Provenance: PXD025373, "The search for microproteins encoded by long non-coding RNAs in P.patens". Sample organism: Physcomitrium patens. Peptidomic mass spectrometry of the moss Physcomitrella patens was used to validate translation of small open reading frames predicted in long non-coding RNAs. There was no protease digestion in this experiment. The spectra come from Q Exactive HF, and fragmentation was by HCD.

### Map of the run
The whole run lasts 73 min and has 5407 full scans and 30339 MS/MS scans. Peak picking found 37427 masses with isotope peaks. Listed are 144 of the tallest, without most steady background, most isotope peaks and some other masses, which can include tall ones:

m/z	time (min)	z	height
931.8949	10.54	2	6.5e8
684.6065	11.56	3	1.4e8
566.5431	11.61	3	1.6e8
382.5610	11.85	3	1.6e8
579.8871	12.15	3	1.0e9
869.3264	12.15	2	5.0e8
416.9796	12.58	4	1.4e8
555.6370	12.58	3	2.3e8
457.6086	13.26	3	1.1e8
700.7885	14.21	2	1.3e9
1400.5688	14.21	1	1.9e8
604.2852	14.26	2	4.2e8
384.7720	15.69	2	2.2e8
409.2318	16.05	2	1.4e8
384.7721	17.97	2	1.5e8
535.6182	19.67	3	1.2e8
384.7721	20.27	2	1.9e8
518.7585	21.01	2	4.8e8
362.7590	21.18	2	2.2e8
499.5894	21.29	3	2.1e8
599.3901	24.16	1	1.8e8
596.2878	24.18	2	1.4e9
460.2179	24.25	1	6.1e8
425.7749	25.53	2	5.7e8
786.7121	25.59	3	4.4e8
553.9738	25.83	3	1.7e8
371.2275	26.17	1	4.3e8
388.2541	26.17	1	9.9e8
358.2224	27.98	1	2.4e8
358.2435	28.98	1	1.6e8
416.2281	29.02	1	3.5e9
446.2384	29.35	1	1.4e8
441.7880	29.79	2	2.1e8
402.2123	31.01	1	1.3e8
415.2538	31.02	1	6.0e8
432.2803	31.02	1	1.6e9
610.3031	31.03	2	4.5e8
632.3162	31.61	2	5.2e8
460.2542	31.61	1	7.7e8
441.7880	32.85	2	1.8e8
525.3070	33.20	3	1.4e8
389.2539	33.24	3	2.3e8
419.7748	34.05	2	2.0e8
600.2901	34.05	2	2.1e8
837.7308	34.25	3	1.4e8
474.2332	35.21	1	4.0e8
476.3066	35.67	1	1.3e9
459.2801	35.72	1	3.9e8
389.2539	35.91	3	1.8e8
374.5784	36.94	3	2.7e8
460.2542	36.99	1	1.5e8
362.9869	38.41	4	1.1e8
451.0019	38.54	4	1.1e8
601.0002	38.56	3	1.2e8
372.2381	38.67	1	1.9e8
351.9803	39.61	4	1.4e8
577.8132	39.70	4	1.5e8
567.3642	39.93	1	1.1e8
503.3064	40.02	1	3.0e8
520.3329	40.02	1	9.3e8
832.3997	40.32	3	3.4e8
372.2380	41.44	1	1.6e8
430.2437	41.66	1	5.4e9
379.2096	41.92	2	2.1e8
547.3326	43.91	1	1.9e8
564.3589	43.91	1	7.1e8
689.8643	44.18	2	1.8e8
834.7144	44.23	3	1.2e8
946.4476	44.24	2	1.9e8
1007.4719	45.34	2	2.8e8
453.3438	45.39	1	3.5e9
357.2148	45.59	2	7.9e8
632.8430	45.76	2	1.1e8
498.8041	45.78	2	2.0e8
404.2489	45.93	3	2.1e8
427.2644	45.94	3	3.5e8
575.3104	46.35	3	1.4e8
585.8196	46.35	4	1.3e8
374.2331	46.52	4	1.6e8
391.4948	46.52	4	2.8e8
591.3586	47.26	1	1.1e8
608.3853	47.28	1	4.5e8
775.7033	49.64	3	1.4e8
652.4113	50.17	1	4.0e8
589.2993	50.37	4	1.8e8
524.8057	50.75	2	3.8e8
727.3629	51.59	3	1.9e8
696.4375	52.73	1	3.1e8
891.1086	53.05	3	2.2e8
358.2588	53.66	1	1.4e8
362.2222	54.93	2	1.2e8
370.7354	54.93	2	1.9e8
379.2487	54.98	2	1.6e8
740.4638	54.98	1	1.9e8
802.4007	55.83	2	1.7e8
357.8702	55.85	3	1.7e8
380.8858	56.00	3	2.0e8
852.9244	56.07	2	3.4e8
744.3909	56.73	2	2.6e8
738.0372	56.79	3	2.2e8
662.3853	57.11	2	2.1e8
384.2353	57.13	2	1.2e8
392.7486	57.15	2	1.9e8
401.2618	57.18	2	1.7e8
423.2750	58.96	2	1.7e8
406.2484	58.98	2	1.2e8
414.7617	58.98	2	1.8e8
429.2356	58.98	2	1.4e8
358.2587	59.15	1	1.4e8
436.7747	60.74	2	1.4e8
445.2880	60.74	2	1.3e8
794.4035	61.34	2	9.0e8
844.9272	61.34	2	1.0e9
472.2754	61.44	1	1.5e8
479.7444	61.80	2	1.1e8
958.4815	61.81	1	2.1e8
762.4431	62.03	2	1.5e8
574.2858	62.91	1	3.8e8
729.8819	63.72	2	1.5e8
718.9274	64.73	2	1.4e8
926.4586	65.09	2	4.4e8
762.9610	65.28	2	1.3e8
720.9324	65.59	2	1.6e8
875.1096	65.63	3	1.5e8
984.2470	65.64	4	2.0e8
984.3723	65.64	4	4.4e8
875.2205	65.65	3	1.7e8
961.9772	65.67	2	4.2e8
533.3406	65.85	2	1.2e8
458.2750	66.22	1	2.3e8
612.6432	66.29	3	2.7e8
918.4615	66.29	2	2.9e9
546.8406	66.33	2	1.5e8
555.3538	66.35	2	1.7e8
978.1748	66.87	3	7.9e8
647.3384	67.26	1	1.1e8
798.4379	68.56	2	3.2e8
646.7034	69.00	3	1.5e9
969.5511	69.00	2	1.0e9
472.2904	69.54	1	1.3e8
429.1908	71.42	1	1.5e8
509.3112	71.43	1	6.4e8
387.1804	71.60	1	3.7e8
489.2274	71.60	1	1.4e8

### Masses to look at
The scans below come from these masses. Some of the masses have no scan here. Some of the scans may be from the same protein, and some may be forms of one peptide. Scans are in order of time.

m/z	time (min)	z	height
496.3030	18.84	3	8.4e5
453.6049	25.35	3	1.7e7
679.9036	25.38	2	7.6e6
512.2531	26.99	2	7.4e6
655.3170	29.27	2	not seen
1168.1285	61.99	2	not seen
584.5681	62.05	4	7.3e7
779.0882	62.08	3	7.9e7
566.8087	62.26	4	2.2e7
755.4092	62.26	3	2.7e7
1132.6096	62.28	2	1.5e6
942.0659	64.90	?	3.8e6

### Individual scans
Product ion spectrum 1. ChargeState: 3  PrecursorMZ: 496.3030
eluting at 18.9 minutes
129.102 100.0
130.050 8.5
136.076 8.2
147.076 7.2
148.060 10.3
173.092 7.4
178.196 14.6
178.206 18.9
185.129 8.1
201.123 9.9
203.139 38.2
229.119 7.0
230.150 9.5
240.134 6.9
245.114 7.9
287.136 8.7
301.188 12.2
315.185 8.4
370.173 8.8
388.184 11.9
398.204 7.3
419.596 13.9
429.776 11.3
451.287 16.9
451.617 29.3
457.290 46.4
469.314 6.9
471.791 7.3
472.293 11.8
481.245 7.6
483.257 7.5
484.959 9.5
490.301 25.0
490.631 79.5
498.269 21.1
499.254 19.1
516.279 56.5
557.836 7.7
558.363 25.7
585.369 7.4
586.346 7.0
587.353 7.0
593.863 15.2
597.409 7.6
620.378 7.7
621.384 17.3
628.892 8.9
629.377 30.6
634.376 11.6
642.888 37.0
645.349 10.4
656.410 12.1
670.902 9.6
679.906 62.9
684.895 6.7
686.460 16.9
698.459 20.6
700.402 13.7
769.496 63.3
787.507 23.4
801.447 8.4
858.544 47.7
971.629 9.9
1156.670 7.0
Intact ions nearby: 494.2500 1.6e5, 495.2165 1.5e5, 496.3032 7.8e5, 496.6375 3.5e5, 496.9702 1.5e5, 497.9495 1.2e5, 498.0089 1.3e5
Identified fragments: 203.14 = y2 +LA, 558.36 = y6, 686.46 = y7 +K, 787.51 = y8 +T, 858.54 = y9 +A, 429.78 = y9 2+, 971.63 = y10 +I, 593.86 = y12 2+ +NT, 629.38 = y13 2+ +A, 679.91 = y14 2+ +T, 230.15 = b2 +KT, 301.19 = b3 +A, 516.28 = b5 +NT, 315.19 = b6 2+ +I, 700.40 = b7 +A, 801.45 = b8 +T, 557.84 = b11 2+ +KGK, 586.35 = b12 2+ +G, 642.89 = b13 2+ +I, 185.13 = y2-H2O, 769.50 = y8-H2O, 620.38 = y13-H2O 2+, 670.90 = y14-H2O 2+, 398.20 = b4-NH3, 498.27 = b5-H2O, 499.25 = b5-NH3, 634.38 = b13-NH3 2+, 490.30 = precursor-H2O 3+, 490.63 = precursor-NH3 3+, 173.09 = TA internal, 287.14 = TAN internal, 388.18 = TANT internal
Proposed peptide: KTANTIATKGKGILA
P(correct): 0.99
Source protein: a variant or close relative of Fructose-bisphosphate aldolase (LOC112274252, A0A2K1IRE6)

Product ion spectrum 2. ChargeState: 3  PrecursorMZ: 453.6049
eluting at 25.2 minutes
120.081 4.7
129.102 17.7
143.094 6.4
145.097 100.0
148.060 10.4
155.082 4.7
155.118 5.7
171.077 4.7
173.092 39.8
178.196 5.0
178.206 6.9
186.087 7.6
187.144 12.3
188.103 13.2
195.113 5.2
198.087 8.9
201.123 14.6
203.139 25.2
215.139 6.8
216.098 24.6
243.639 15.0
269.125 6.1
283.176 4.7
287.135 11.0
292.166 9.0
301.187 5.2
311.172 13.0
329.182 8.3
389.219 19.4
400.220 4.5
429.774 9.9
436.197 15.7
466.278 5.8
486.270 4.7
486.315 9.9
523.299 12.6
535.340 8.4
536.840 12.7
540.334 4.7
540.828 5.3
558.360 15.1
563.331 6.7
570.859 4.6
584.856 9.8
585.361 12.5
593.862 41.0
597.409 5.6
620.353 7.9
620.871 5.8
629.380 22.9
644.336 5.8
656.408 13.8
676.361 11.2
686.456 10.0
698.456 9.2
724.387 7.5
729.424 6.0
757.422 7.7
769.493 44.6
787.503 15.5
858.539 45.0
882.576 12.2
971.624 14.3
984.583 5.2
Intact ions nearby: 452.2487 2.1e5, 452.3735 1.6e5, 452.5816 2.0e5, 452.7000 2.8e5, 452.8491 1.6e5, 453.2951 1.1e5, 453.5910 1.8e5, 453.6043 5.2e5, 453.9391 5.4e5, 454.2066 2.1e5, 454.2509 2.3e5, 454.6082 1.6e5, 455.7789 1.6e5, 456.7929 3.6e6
Relative to scan 1, the neutral mass is about 128.09 Da lighter. Shared peaks include that scan's y6, y7, y8, y9, y9 2+, y10, y12 2+ and y13 2+. Moved by the same mass: scan 1's b3 to 173.09 (b2 here).
Identified fragments: 203.14 = y2 +LA, 558.36 = y6, 686.46 = y7 +K, 787.50 = y8 +T, 858.54 = y9 +A, 429.77 = y9 2+, 971.62 = y10 +I, 486.32 = y10 2+, 536.84 = y11 2+ +T, 593.86 = y12 2+ +N, 629.38 = y13 2+ +A, 173.09 = b2 +TA, 287.14 = b3 +N, 769.49 = y8-H2O, 584.86 = y12-H2O 2+, 620.87 = y13-NH3 2+, 155.08 = b2-H2O, 269.13 = b3-H2O, 145.10 = a2, 186.09 = AN internal, 187.14 = TI-CO internal, 188.10 = NT-CO internal, 198.09 = NT-H2O internal, 215.14 = TI internal, 216.10 = NT internal, 283.18 = ATK-H2O internal, 301.19 = ATK internal, 311.17 = NTI-H2O internal, 329.18 = NTI internal, 400.22 = ANTI internal, 585.36 = y12-H2O 2+ isotope
Proposed peptide: TANTIATKGKGILA
P(correct): 0.99
Source protein: a variant or close relative of Fructose-bisphosphate aldolase (LOC112274252, A0A2K1IRE6)

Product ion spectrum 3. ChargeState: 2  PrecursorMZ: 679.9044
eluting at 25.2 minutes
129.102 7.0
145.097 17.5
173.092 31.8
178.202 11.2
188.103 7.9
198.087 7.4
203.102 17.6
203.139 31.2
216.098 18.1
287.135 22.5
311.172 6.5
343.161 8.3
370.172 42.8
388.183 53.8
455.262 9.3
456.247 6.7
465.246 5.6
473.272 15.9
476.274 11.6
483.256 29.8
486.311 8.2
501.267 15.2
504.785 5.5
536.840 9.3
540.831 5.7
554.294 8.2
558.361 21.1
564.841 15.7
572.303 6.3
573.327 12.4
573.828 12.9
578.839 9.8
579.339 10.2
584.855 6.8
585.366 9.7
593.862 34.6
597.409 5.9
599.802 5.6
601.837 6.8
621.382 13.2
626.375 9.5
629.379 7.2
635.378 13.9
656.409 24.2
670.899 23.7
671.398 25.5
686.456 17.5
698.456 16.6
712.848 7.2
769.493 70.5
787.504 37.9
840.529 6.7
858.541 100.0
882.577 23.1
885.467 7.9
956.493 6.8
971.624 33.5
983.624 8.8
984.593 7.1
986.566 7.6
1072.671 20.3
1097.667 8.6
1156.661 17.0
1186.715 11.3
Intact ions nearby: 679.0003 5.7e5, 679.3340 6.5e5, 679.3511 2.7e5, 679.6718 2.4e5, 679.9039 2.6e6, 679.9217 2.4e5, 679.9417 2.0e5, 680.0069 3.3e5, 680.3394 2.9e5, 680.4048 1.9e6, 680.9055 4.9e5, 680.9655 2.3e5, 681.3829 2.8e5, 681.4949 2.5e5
The same neutral mass as scan 2, in a different charge state and at about the same time. Shared peaks include scan 2's y7, y8, y9, y10, y10 2+, y11 2+, y12 2+ and y13 2+.
Identified fragments: 203.14 = y2 +LA, 558.36 = y6, 686.46 = y7 +K, 787.50 = y8 +T, 858.54 = y9 +A, 971.62 = y10 +I, 486.31 = y10 2+, 1072.67 = y11 +T, 536.84 = y11 2+, 1186.72 = y12 +N, 593.86 = y12 2+, 629.38 = y13 2+ +A, 173.09 = b2 +TA, 287.14 = b3 +N, 388.18 = b4 +T, 501.27 = b5 +I, 572.30 = b6 +A, 986.57 = b10, 1156.66 = b12 +GI, 578.84 = b12 2+, 635.38 = b13 2+ +L, 769.49 = y8-H2O, 840.53 = y9-H2O, 584.86 = y12-H2O 2+, 370.17 = b4-H2O, 483.26 = b5-H2O, 554.29 = b6-H2O, 626.38 = b13-H2O 2+, 145.10 = a2, 473.27 = a5, 670.90 = precursor-H2O 2+, 188.10 = NT-CO internal, 198.09 = NT-H2O internal, 216.10 = NT internal, 579.34 = b12 2+ isotope, 671.40 = precursor-H2O 2+ isotope
Proposed peptide: TANTIATKGKGILA
P(correct): 0.99
Source protein: a variant or close relative of Fructose-bisphosphate aldolase (LOC112274252, A0A2K1IRE6)

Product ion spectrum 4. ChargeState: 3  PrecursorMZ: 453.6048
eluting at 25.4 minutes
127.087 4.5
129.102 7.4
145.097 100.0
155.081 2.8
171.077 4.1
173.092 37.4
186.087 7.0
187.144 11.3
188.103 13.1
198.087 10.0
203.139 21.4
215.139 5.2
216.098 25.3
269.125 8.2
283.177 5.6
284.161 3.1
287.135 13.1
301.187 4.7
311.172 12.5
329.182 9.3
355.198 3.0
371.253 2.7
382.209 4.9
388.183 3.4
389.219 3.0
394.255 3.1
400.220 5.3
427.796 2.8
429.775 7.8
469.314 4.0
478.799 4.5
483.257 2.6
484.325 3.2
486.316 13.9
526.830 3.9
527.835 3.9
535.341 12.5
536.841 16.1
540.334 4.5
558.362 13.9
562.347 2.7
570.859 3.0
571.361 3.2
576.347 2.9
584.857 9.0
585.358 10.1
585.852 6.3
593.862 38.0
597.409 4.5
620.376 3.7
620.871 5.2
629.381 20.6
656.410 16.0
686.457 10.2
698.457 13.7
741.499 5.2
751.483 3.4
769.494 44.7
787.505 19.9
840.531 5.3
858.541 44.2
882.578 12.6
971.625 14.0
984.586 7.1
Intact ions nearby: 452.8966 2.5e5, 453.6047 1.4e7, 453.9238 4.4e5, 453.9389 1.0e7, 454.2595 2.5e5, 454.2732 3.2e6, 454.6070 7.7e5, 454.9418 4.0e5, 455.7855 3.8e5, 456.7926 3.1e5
Same precursor as scan 2 and at about the same time. The peaks in common include scan 2's y8, y9, y9 2+, y10, y10 2+, y11 2+, y12 2+ and y13 2+.
Identified fragments: 203.14 = y2 +LA, 558.36 = y6, 686.46 = y7 +K, 787.51 = y8 +T, 394.26 = y8 2+, 858.54 = y9 +A, 429.78 = y9 2+, 971.63 = y10 +I, 486.32 = y10 2+, 536.84 = y11 2+ +T, 593.86 = y12 2+ +N, 629.38 = y13 2+ +A, 173.09 = b2 +TA, 287.14 = b3 +N, 388.18 = b4 +T, 769.49 = y8-H2O, 840.53 = y9-H2O, 527.84 = y11-H2O 2+, 584.86 = y12-H2O 2+, 620.38 = y13-H2O 2+, 620.87 = y13-NH3 2+, 155.08 = b2-H2O, 269.13 = b3-H2O, 483.26 = b5-H2O, 145.10 = a2, 186.09 = AN internal, 187.14 = TI-CO internal, 188.10 = NT-CO internal, 198.09 = NT-H2O internal, 215.14 = TI internal, 216.10 = NT internal, 283.18 = ATK-H2O internal, 301.19 = ATK internal, 311.17 = NTI-H2O internal, 329.18 = NTI internal, 400.22 = ANTI internal, 585.36 = y12-H2O 2+ isotope
Proposed peptide: TANTIATKGKGILA
P(correct): 0.99
Source protein: a variant or close relative of Fructose-bisphosphate aldolase (LOC112274252, A0A2K1IRE6)

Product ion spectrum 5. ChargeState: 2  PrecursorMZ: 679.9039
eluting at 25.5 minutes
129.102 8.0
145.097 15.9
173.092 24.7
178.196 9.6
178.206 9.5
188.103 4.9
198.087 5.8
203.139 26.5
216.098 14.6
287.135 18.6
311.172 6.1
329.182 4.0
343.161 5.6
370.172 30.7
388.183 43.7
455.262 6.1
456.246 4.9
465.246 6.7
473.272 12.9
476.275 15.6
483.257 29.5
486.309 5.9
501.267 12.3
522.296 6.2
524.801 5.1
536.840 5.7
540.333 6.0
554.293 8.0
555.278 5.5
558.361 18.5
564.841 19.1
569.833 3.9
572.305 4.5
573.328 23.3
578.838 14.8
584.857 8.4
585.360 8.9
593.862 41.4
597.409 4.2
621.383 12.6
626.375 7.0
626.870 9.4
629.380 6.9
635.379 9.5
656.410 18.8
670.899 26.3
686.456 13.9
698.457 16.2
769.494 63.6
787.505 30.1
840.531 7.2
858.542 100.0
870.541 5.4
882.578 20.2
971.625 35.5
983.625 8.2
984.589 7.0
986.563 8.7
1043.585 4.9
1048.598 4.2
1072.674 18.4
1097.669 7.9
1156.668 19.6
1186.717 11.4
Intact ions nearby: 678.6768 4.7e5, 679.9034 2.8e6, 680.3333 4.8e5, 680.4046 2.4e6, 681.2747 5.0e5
Same neutral mass as scan 2, in a different charge state and at about the same time. Shared peaks include scan 2's y6, y7, y8, y9, y10, y11 2+, y12 2+ and y13 2+.
Identified fragments: 203.14 = y2 +LA, 558.36 = y6, 686.46 = y7 +K, 787.51 = y8 +T, 858.54 = y9 +A, 971.63 = y10 +I, 1072.67 = y11 +T, 536.84 = y11 2+, 1186.72 = y12 +N, 593.86 = y12 2+, 629.38 = y13 2+ +A, 173.09 = b2 +TA, 287.14 = b3 +N, 388.18 = b4 +T, 501.27 = b5 +I, 572.31 = b6 +A, 986.56 = b10, 1043.59 = b11 +G, 522.30 = b11 2+, 1156.67 = b12 +I, 578.84 = b12 2+, 635.38 = b13 2+ +L, 769.49 = y8-H2O, 840.53 = y9-H2O, 584.86 = y12-H2O 2+, 370.17 = b4-H2O, 483.26 = b5-H2O, 554.29 = b6-H2O, 555.28 = b6-NH3, 569.83 = b12-H2O 2+, 626.38 = b13-H2O 2+, 626.87 = b13-NH3 2+, 145.10 = a2, 473.27 = a5, 670.90 = precursor-H2O 2+, 188.10 = NT-CO internal, 198.09 = NT-H2O internal, 216.10 = NT internal, 311.17 = NTI-H2O internal, 329.18 = NTI internal, 585.36 = y12-H2O 2+ isotope
Proposed peptide: TANTIATKGKGILA
P(correct): 0.99
Source protein: a variant or close relative of Fructose-bisphosphate aldolase (LOC112274252, A0A2K1IRE6)

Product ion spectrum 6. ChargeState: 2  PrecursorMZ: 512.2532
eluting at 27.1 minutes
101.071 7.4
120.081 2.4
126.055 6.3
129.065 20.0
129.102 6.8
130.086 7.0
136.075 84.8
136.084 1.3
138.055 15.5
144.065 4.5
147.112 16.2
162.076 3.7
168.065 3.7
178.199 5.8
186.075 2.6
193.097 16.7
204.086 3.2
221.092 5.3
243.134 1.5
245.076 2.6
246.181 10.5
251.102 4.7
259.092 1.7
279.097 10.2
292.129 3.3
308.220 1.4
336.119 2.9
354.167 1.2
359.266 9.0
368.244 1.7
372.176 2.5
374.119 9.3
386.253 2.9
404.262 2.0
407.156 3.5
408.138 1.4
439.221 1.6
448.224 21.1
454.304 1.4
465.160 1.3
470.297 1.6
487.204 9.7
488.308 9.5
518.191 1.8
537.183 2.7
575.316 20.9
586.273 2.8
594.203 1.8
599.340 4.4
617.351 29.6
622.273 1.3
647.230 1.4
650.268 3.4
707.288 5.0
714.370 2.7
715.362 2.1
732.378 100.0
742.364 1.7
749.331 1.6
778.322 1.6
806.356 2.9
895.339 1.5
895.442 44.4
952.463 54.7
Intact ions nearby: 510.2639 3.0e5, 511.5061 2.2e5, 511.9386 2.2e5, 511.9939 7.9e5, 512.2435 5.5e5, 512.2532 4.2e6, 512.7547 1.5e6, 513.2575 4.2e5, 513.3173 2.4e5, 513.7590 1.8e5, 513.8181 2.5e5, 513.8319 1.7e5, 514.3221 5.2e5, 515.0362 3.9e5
Identified fragments: 147.11 = y1 +K, 246.18 = y2 +V, 359.27 = y3 +L, 488.31 = y4 +E, 617.35 = y5 +E, 732.38 = y6 +D, 895.44 = y7 +Y, 448.22 = y7 2+, 952.46 = y8 +G, 129.07 = b2 +AG, 292.13 = b3 +Y, 407.16 = b4 +D, 778.32 = b7 +EEL, 129.10 = y1-H2O, 130.09 = y1-NH3, 470.30 = y4-H2O, 599.34 = y5-H2O, 714.37 = y6-H2O, 439.22 = y7-H2O 2+, 518.19 = b5-H2O, 647.23 = b6-H2O, 101.07 = a2, 193.10 = GY-CO internal, 221.09 = GY internal, 243.13 = EL internal, 245.08 = DE internal, 251.10 = YD-CO internal, 259.09 = EE internal, 279.10 = YD internal, 336.12 = GYD internal, 354.17 = EEL-H2O internal, 372.18 = EEL internal, 374.12 = DEE internal, 408.14 = YDE internal, 465.16 = GYDE internal, 487.20 = DEEL internal, 537.18 = YDEE internal, 136.08 = imm(Y)
Proposed peptide: AGYDEELVK
P(correct): 0.99
Source protein: Fructose-bisphosphate aldolase (LOC112274252, A0A2K1IRE6)

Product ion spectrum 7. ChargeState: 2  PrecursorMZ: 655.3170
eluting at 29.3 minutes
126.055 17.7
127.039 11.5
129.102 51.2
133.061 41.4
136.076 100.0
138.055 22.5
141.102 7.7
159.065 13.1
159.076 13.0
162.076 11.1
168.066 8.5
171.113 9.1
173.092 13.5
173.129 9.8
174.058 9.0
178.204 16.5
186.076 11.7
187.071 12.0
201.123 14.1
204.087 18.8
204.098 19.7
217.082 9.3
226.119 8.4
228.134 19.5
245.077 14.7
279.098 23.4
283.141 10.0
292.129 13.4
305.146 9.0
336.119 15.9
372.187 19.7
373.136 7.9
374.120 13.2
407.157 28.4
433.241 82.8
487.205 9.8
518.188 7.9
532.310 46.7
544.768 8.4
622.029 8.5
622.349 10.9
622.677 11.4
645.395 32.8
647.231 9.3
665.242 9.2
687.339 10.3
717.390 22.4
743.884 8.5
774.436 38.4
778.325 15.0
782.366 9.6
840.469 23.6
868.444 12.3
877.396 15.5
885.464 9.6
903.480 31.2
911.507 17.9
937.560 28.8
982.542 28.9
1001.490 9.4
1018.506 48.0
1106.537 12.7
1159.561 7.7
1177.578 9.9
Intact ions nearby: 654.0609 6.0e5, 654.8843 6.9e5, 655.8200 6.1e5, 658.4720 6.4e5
Against scan 6, the neutral mass is about 286.13 Da heavier. Shared peaks include that scan's b3, b4 and b7. Moved by the same mass: that scan's y1 to 433.24 (y4 here), y2 to 532.31 (y5 here), y3 to 645.40 (y6 here), y4 to 774.44 (y7 here), y5 to 903.48 (y8 here).
Identified fragments: 133.06 = y1 +N, 204.10 = y2 +A, 305.15 = y3 +T, 433.24 = y4 +K, 532.31 = y5 +V, 645.40 = y6 +L, 774.44 = y7 +E, 903.48 = y8 +E, 1018.51 = y9 +D, 292.13 = b3 +AGY, 407.16 = b4 +D, 665.24 = b6 +EE, 778.33 = b7 +L, 877.40 = b8 +V, 1106.54 = b10 +KT, 1177.58 = b11 +A, 187.07 = y2-NH3, 885.46 = y8-H2O, 518.19 = b5-H2O, 647.23 = b6-H2O, 544.77 = b10-H2O 2+, 1159.56 = b11-H2O, 173.09 = TA internal, 217.08 = DE-CO internal, 245.08 = DE internal, 279.10 = YD internal, 336.12 = GYD internal, 374.12 = DEE internal, 487.21 = DEEL internal, 136.08 = imm(Y)
Proposed peptide: AGYDEELVKTAN
P(correct): 0.99
Source protein: Fructose-bisphosphate aldolase (LOC112274252, A0A2K1IRE6)

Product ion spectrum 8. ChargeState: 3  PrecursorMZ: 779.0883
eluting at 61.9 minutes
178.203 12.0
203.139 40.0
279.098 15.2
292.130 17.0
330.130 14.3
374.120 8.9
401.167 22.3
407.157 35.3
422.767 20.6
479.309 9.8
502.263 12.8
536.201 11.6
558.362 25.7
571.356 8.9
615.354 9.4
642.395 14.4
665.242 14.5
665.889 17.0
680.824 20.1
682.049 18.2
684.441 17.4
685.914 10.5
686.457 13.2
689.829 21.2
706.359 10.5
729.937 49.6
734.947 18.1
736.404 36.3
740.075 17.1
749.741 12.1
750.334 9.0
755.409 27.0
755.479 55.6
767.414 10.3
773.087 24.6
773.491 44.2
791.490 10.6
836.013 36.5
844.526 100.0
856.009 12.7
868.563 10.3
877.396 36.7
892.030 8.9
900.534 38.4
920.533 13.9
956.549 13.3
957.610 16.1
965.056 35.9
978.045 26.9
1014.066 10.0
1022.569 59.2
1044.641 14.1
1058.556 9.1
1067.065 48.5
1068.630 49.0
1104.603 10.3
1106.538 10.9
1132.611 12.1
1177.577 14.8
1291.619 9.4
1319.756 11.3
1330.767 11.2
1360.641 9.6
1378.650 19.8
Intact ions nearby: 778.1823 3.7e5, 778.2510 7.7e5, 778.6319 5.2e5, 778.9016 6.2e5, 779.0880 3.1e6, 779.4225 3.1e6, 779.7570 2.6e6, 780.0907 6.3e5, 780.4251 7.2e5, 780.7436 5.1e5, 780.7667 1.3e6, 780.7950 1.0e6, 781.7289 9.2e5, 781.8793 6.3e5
Against scan 7, the neutral mass is about 1025.62 Da heavier. The peaks in common include that scan's b3, b4, b6, b8, b10 and b11. Moved by the same mass: that scan's y3 to 1330.77 (y14 here).
Identified fragments: 203.14 = y2 +LA, 558.36 = y6, 686.46 = y7 +K, 773.49 = y8 +S, 844.53 = y9 +A, 422.77 = y9 2+, 957.61 = y10 +I, 479.31 = y10 2+, 1044.64 = y11 +S, 1330.77 = y14 +TAN, 665.89 = y14 2+, 729.94 = y15 2+ +K, 836.01 = y17 2+ +LV, 900.53 = y18 2+ +E, 965.06 = y19 2+ +E, 1022.57 = y20 2+ +D, 682.05 = y20 3+, 736.40 = y21 3+ +Y, 1132.61 = y22 2+ +G, 755.41 = y22 3+, 292.13 = b3 +AGY, 407.16 = b4 +D, 536.20 = b5 +E, 665.24 = b6 +E, 877.40 = b8 +LV, 1106.54 = b10 +KT, 1177.58 = b11 +A, 1291.62 = b12 +N, 1378.65 = b13 +S, 689.83 = b13 2+, 1067.07 = b21 2+, 755.48 = y8-H2O, 956.55 = y19-NH3 2+, 1014.07 = y20-NH3 2+, 1360.64 = b13-H2O, 680.82 = b13-H2O 2+, 1058.56 = b21-NH3 2+, 773.09 = precursor-H2O 3+, 279.10 = YD internal, 374.12 = DEE internal
Proposed peptide: AGYDEELVKTANSIASKGKGILA
P(correct): 0.99
Source protein: Fructose-bisphosphate aldolase (LOC112274252, A0A2K1IRE6)

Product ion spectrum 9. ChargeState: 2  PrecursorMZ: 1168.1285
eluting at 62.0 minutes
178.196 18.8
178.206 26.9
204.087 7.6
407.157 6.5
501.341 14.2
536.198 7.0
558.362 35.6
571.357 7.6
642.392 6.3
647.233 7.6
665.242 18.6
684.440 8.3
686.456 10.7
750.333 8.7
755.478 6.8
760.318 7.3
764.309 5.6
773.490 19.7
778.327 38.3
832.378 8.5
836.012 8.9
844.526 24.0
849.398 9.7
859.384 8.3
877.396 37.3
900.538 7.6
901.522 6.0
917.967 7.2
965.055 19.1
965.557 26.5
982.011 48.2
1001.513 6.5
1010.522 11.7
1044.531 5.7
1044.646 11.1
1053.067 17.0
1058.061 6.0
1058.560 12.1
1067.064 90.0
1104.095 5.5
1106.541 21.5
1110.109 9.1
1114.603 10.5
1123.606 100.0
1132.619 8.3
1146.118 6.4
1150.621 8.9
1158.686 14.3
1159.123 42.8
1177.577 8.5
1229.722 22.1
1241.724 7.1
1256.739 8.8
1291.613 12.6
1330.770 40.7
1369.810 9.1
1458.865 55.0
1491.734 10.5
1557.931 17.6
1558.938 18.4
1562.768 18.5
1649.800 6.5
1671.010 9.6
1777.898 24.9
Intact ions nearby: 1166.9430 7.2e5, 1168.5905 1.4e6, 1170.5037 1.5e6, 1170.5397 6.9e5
Same neutral mass as scan 8, at another charge and at about the same time. Shared peaks include that scan's y8, y9, y11, y14, y17 2+, y18 2+, y19 2+ and y22 2+.
Identified fragments: 501.34 = y5, 558.36 = y6 +G, 686.46 = y7 +K, 773.49 = y8 +S, 844.53 = y9 +A, 1044.65 = y11 +SI, 1158.69 = y12 +N, 1229.72 = y13 +A, 1330.77 = y14 +T, 1458.87 = y15 +K, 1557.93 = y16 +V, 1671.01 = y17 +L, 836.01 = y17 2+, 900.54 = y18 2+ +E, 965.06 = y19 2+ +E, 1104.10 = y21 2+ +YD, 1132.62 = y22 2+ +G, 407.16 = b4, 536.20 = b5 +E, 665.24 = b6 +E, 778.33 = b7 +L, 877.40 = b8 +V, 1106.54 = b10 +KT, 1177.58 = b11 +A, 1291.61 = b12 +N, 1491.73 = b14 +SI, 1562.77 = b15 +A, 1649.80 = b16 +S, 1777.90 = b17 +K, 917.97 = b18 2+ +G, 982.01 = b19 2+ +K, 1010.52 = b20 2+ +G, 1067.06 = b21 2+ +I, 1123.61 = b22 2+ +L, 755.48 = y8-H2O, 647.23 = b6-H2O, 760.32 = b7-H2O, 859.38 = b8-H2O, 1001.51 = b20-H2O 2+, 1058.06 = b21-H2O 2+, 1058.56 = b21-NH3 2+, 1114.60 = b22-H2O 2+, 750.33 = a7, 849.40 = a8, 1159.12 = precursor-H2O 2+, 965.56 = y19 2+ isotope, 1558.94 = y16 isotope
Proposed peptide: AGYDEELVKTANSIASKGKGILA
P(correct): 0.99
Source protein: Fructose-bisphosphate aldolase (LOC112274252, A0A2K1IRE6)

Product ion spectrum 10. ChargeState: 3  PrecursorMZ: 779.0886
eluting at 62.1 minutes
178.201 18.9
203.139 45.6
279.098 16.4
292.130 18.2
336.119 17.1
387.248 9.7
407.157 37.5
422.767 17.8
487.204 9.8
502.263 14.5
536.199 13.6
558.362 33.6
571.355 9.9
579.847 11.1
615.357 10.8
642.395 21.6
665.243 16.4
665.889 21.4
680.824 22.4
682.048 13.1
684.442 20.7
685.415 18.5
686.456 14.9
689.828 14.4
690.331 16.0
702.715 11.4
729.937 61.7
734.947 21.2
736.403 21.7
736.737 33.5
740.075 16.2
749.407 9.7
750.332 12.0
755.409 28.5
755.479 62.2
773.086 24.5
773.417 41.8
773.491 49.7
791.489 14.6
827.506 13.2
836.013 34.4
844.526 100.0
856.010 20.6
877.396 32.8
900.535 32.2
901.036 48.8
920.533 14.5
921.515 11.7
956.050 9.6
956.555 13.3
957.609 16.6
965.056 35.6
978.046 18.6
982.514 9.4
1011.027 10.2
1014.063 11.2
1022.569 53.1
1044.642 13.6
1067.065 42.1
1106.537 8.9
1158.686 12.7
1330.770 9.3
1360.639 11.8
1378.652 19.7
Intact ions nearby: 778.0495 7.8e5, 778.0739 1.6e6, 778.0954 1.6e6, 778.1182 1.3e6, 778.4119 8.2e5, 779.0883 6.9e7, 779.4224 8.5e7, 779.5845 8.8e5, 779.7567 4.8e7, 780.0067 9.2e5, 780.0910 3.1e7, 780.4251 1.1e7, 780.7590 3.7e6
Same precursor as scan 8 and at about the same time. The peaks in common include scan 8's y15 2+, y17 2+, y18 2+, y19 2+, y20 2+, y20 3+, y21 3+ and y22 3+.
Identified fragments: 203.14 = y2 +LA, 558.36 = y6, 686.46 = y7 +K, 773.49 = y8 +S, 387.25 = y8 2+, 844.53 = y9 +A, 422.77 = y9 2+, 957.61 = y10 +I, 1044.64 = y11 +S, 1158.69 = y12 +N, 579.85 = y12 2+, 1330.77 = y14 +TA, 665.89 = y14 2+, 729.94 = y15 2+ +K, 836.01 = y17 2+ +LV, 900.54 = y18 2+ +E, 965.06 = y19 2+ +E, 1022.57 = y20 2+ +D, 682.05 = y20 3+, 736.40 = y21 3+ +Y, 755.41 = y22 3+ +G, 292.13 = b3 +AGY, 407.16 = b4 +D, 536.20 = b5 +E, 665.24 = b6 +E, 877.40 = b8 +LV, 1106.54 = b10 +KT, 1378.65 = b13 +ANS, 689.83 = b13 2+, 1067.07 = b21 2+, 755.48 = y8-H2O, 827.51 = y9-NH3, 956.05 = y19-H2O 2+, 1014.06 = y20-NH3 2+, 1360.64 = b13-H2O, 680.82 = b13-H2O 2+, 773.09 = precursor-H2O 3+, 773.42 = precursor-NH3 3+, 279.10 = YD internal, 336.12 = GYD internal, 487.20 = DEEL internal, 690.33 = b13 2+ isotope, 736.74 = y21 3+ isotope, 901.04 = y18 2+ isotope, 956.56 = y19-H2O 2+ isotope
Proposed peptide: AGYDEELVKTANSIASKGKGILA
P(correct): 0.99
Source protein: Fructose-bisphosphate aldolase (LOC112274252, A0A2K1IRE6)

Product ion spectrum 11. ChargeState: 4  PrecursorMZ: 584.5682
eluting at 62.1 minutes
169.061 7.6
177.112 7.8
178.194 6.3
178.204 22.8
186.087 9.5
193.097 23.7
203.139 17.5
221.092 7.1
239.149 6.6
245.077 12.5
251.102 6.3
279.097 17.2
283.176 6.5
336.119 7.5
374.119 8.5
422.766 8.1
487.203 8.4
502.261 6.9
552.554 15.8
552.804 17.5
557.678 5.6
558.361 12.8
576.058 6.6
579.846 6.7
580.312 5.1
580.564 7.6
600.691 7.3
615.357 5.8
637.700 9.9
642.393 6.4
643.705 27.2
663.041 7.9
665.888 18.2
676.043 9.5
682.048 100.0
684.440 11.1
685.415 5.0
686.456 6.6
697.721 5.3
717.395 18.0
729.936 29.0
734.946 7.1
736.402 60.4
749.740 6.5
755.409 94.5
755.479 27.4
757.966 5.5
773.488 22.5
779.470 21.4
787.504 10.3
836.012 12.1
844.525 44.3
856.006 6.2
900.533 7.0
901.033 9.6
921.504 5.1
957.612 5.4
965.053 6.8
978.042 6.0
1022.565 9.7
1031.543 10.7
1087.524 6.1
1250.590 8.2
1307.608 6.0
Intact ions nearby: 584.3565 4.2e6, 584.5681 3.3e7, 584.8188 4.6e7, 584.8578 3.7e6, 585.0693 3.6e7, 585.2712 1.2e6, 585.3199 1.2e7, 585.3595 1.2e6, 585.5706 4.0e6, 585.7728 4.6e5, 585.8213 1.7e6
The same neutral mass as scan 10, in a different charge state and at about the same time. Recurring here: that scan's y15 2+, y17 2+, y18 2+, y19 2+, y20 2+, y20 3+, y21 3+ and y22 3+.
Identified fragments: 203.14 = y2 +LA, 558.36 = y6, 686.46 = y7 +K, 773.49 = y8 +S, 844.53 = y9 +A, 422.77 = y9 2+, 957.61 = y10 +I, 579.85 = y12 2+ +NS, 665.89 = y14 2+ +TA, 729.94 = y15 2+ +K, 779.47 = y16 2+ +V, 836.01 = y17 2+ +L, 557.68 = y17 3+, 900.53 = y18 2+ +E, 600.69 = y18 3+, 965.05 = y19 2+ +E, 643.71 = y19 3+, 1022.57 = y20 2+ +D, 682.05 = y20 3+, 736.40 = y21 3+ +Y, 552.55 = y21 4+, 755.41 = y22 3+ +G, 755.48 = y8-H2O, 580.31 = precursor-NH3 4+, 186.09 = AN internal, 193.10 = GY-CO internal, 221.09 = GY internal, 245.08 = DE internal, 251.10 = YD-CO internal, 279.10 = YD internal, 336.12 = GYD internal, 374.12 = DEE internal, 487.20 = DEEL internal, 552.80 = y21 4+ isotope, 580.56 = precursor-NH3 4+ isotope, 901.03 = y18 2+ isotope
Proposed peptide: AGYDEELVKTANSIASKGKGILA
P(correct): 0.99
Source protein: Fructose-bisphosphate aldolase (LOC112274252, A0A2K1IRE6)

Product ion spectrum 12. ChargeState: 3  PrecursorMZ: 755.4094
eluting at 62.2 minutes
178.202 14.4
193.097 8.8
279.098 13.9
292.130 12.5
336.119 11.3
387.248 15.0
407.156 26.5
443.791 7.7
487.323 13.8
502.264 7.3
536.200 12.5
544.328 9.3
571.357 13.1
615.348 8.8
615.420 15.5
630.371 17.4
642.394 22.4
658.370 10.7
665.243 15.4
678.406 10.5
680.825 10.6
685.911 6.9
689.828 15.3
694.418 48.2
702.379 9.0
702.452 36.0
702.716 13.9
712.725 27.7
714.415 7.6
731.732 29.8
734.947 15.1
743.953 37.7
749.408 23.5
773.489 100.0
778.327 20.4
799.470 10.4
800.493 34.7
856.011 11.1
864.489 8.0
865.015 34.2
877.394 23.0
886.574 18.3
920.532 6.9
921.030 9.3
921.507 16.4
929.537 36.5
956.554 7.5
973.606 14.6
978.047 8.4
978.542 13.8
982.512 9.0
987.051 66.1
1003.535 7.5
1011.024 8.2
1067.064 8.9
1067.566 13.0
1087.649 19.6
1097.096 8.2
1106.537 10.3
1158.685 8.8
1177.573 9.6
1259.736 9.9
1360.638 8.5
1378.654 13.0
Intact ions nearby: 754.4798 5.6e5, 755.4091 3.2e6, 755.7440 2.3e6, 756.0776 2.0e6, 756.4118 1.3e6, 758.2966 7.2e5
Against scan 9, the neutral mass is about 71.04 Da lighter. The peaks in common include that scan's b4, b5, b6, b7, b8, b10, b11 and b21 2+. Moved by the same mass: scan 9's y6 to 487.32 (y5 here), y7 to 615.42 (y6 here), y8 to 702.45 (y7 here), y9 to 773.49 (y8 here), y11 to 973.61 (y10 here).
Identified fragments: 487.32 = y5, 615.42 = y6 +K, 702.45 = y7 +S, 773.49 = y8 +A, 387.25 = y8 2+, 886.57 = y9 +I, 443.79 = y9 2+, 973.61 = y10 +S, 1087.65 = y11 +N, 544.33 = y11 2+, 1158.69 = y12 +A, 1259.74 = y13 +T, 630.37 = y13 2+, 694.42 = y14 2+ +K, 743.95 = y15 2+ +V, 800.49 = y16 2+ +L, 865.02 = y17 2+ +E, 929.54 = y18 2+ +E, 987.05 = y19 2+ +D, 658.37 = y19 3+, 712.73 = y20 3+ +Y, 1097.10 = y21 2+ +G, 731.73 = y21 3+, 292.13 = b3 +AGY, 407.16 = b4 +D, 536.20 = b5 +E, 665.24 = b6 +E, 778.33 = b7 +L, 877.39 = b8 +V, 1106.54 = b10 +KT, 1177.57 = b11 +A, 1378.65 = b13 +NS, 689.83 = b13 2+, 1067.06 = b21 2+, 685.91 = y14-NH3 2+, 734.95 = y15-H2O 2+, 856.01 = y17-H2O 2+, 920.53 = y18-H2O 2+, 921.03 = y18-NH3 2+, 978.05 = y19-H2O 2+, 978.54 = y19-NH3 2+, 1360.64 = b13-H2O, 680.83 = b13-H2O 2+, 749.41 = precursor-H2O 3+, 279.10 = YD internal, 336.12 = GYD internal, 1067.57 = b21 2+ isotope
Proposed peptide: AGYDEELVKTANSIASKGKGIL
P(correct): 0.99
Source protein: Fructose-bisphosphate aldolase (LOC112274252, A0A2K1IRE6)

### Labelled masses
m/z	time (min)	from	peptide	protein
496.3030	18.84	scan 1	KTANTIATKGKGILA	a variant or close relative of Fructose-bisphosphate aldolase (A0A2K1IRE6)
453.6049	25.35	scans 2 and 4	TANTIATKGKGILA	a variant or close relative of Fructose-bisphosphate aldolase (A0A2K1IRE6)
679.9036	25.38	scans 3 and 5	TANTIATKGKGILA	a variant or close relative of Fructose-bisphosphate aldolase (A0A2K1IRE6)
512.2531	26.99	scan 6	AGYDEELVK	Fructose-bisphosphate aldolase (A0A2K1IRE6)
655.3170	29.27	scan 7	AGYDEELVKTAN	Fructose-bisphosphate aldolase (A0A2K1IRE6)
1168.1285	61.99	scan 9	AGYDEELVKTANSIASKGKGILA	Fructose-bisphosphate aldolase (A0A2K1IRE6)
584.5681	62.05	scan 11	AGYDEELVKTANSIASKGKGILA	Fructose-bisphosphate aldolase (A0A2K1IRE6)
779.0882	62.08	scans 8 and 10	AGYDEELVKTANSIASKGKGILA	Fructose-bisphosphate aldolase (A0A2K1IRE6)
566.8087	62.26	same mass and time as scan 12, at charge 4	AGYDEELVKTANSIASKGKGIL	Fructose-bisphosphate aldolase (A0A2K1IRE6)
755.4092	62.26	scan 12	AGYDEELVKTANSIASKGKGIL	Fructose-bisphosphate aldolase (A0A2K1IRE6)
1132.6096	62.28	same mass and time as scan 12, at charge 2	AGYDEELVKTANSIASKGKGIL	Fructose-bisphosphate aldolase (A0A2K1IRE6)
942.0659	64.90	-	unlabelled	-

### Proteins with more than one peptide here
- Scans 1, 2, 3, 4, 5, 6, 7, 8, 9, 10, 11 and 12: 6 peptides of Fructose-bisphosphate aldolase (LOC112274252, A0A2K1IRE6) or of its close relatives.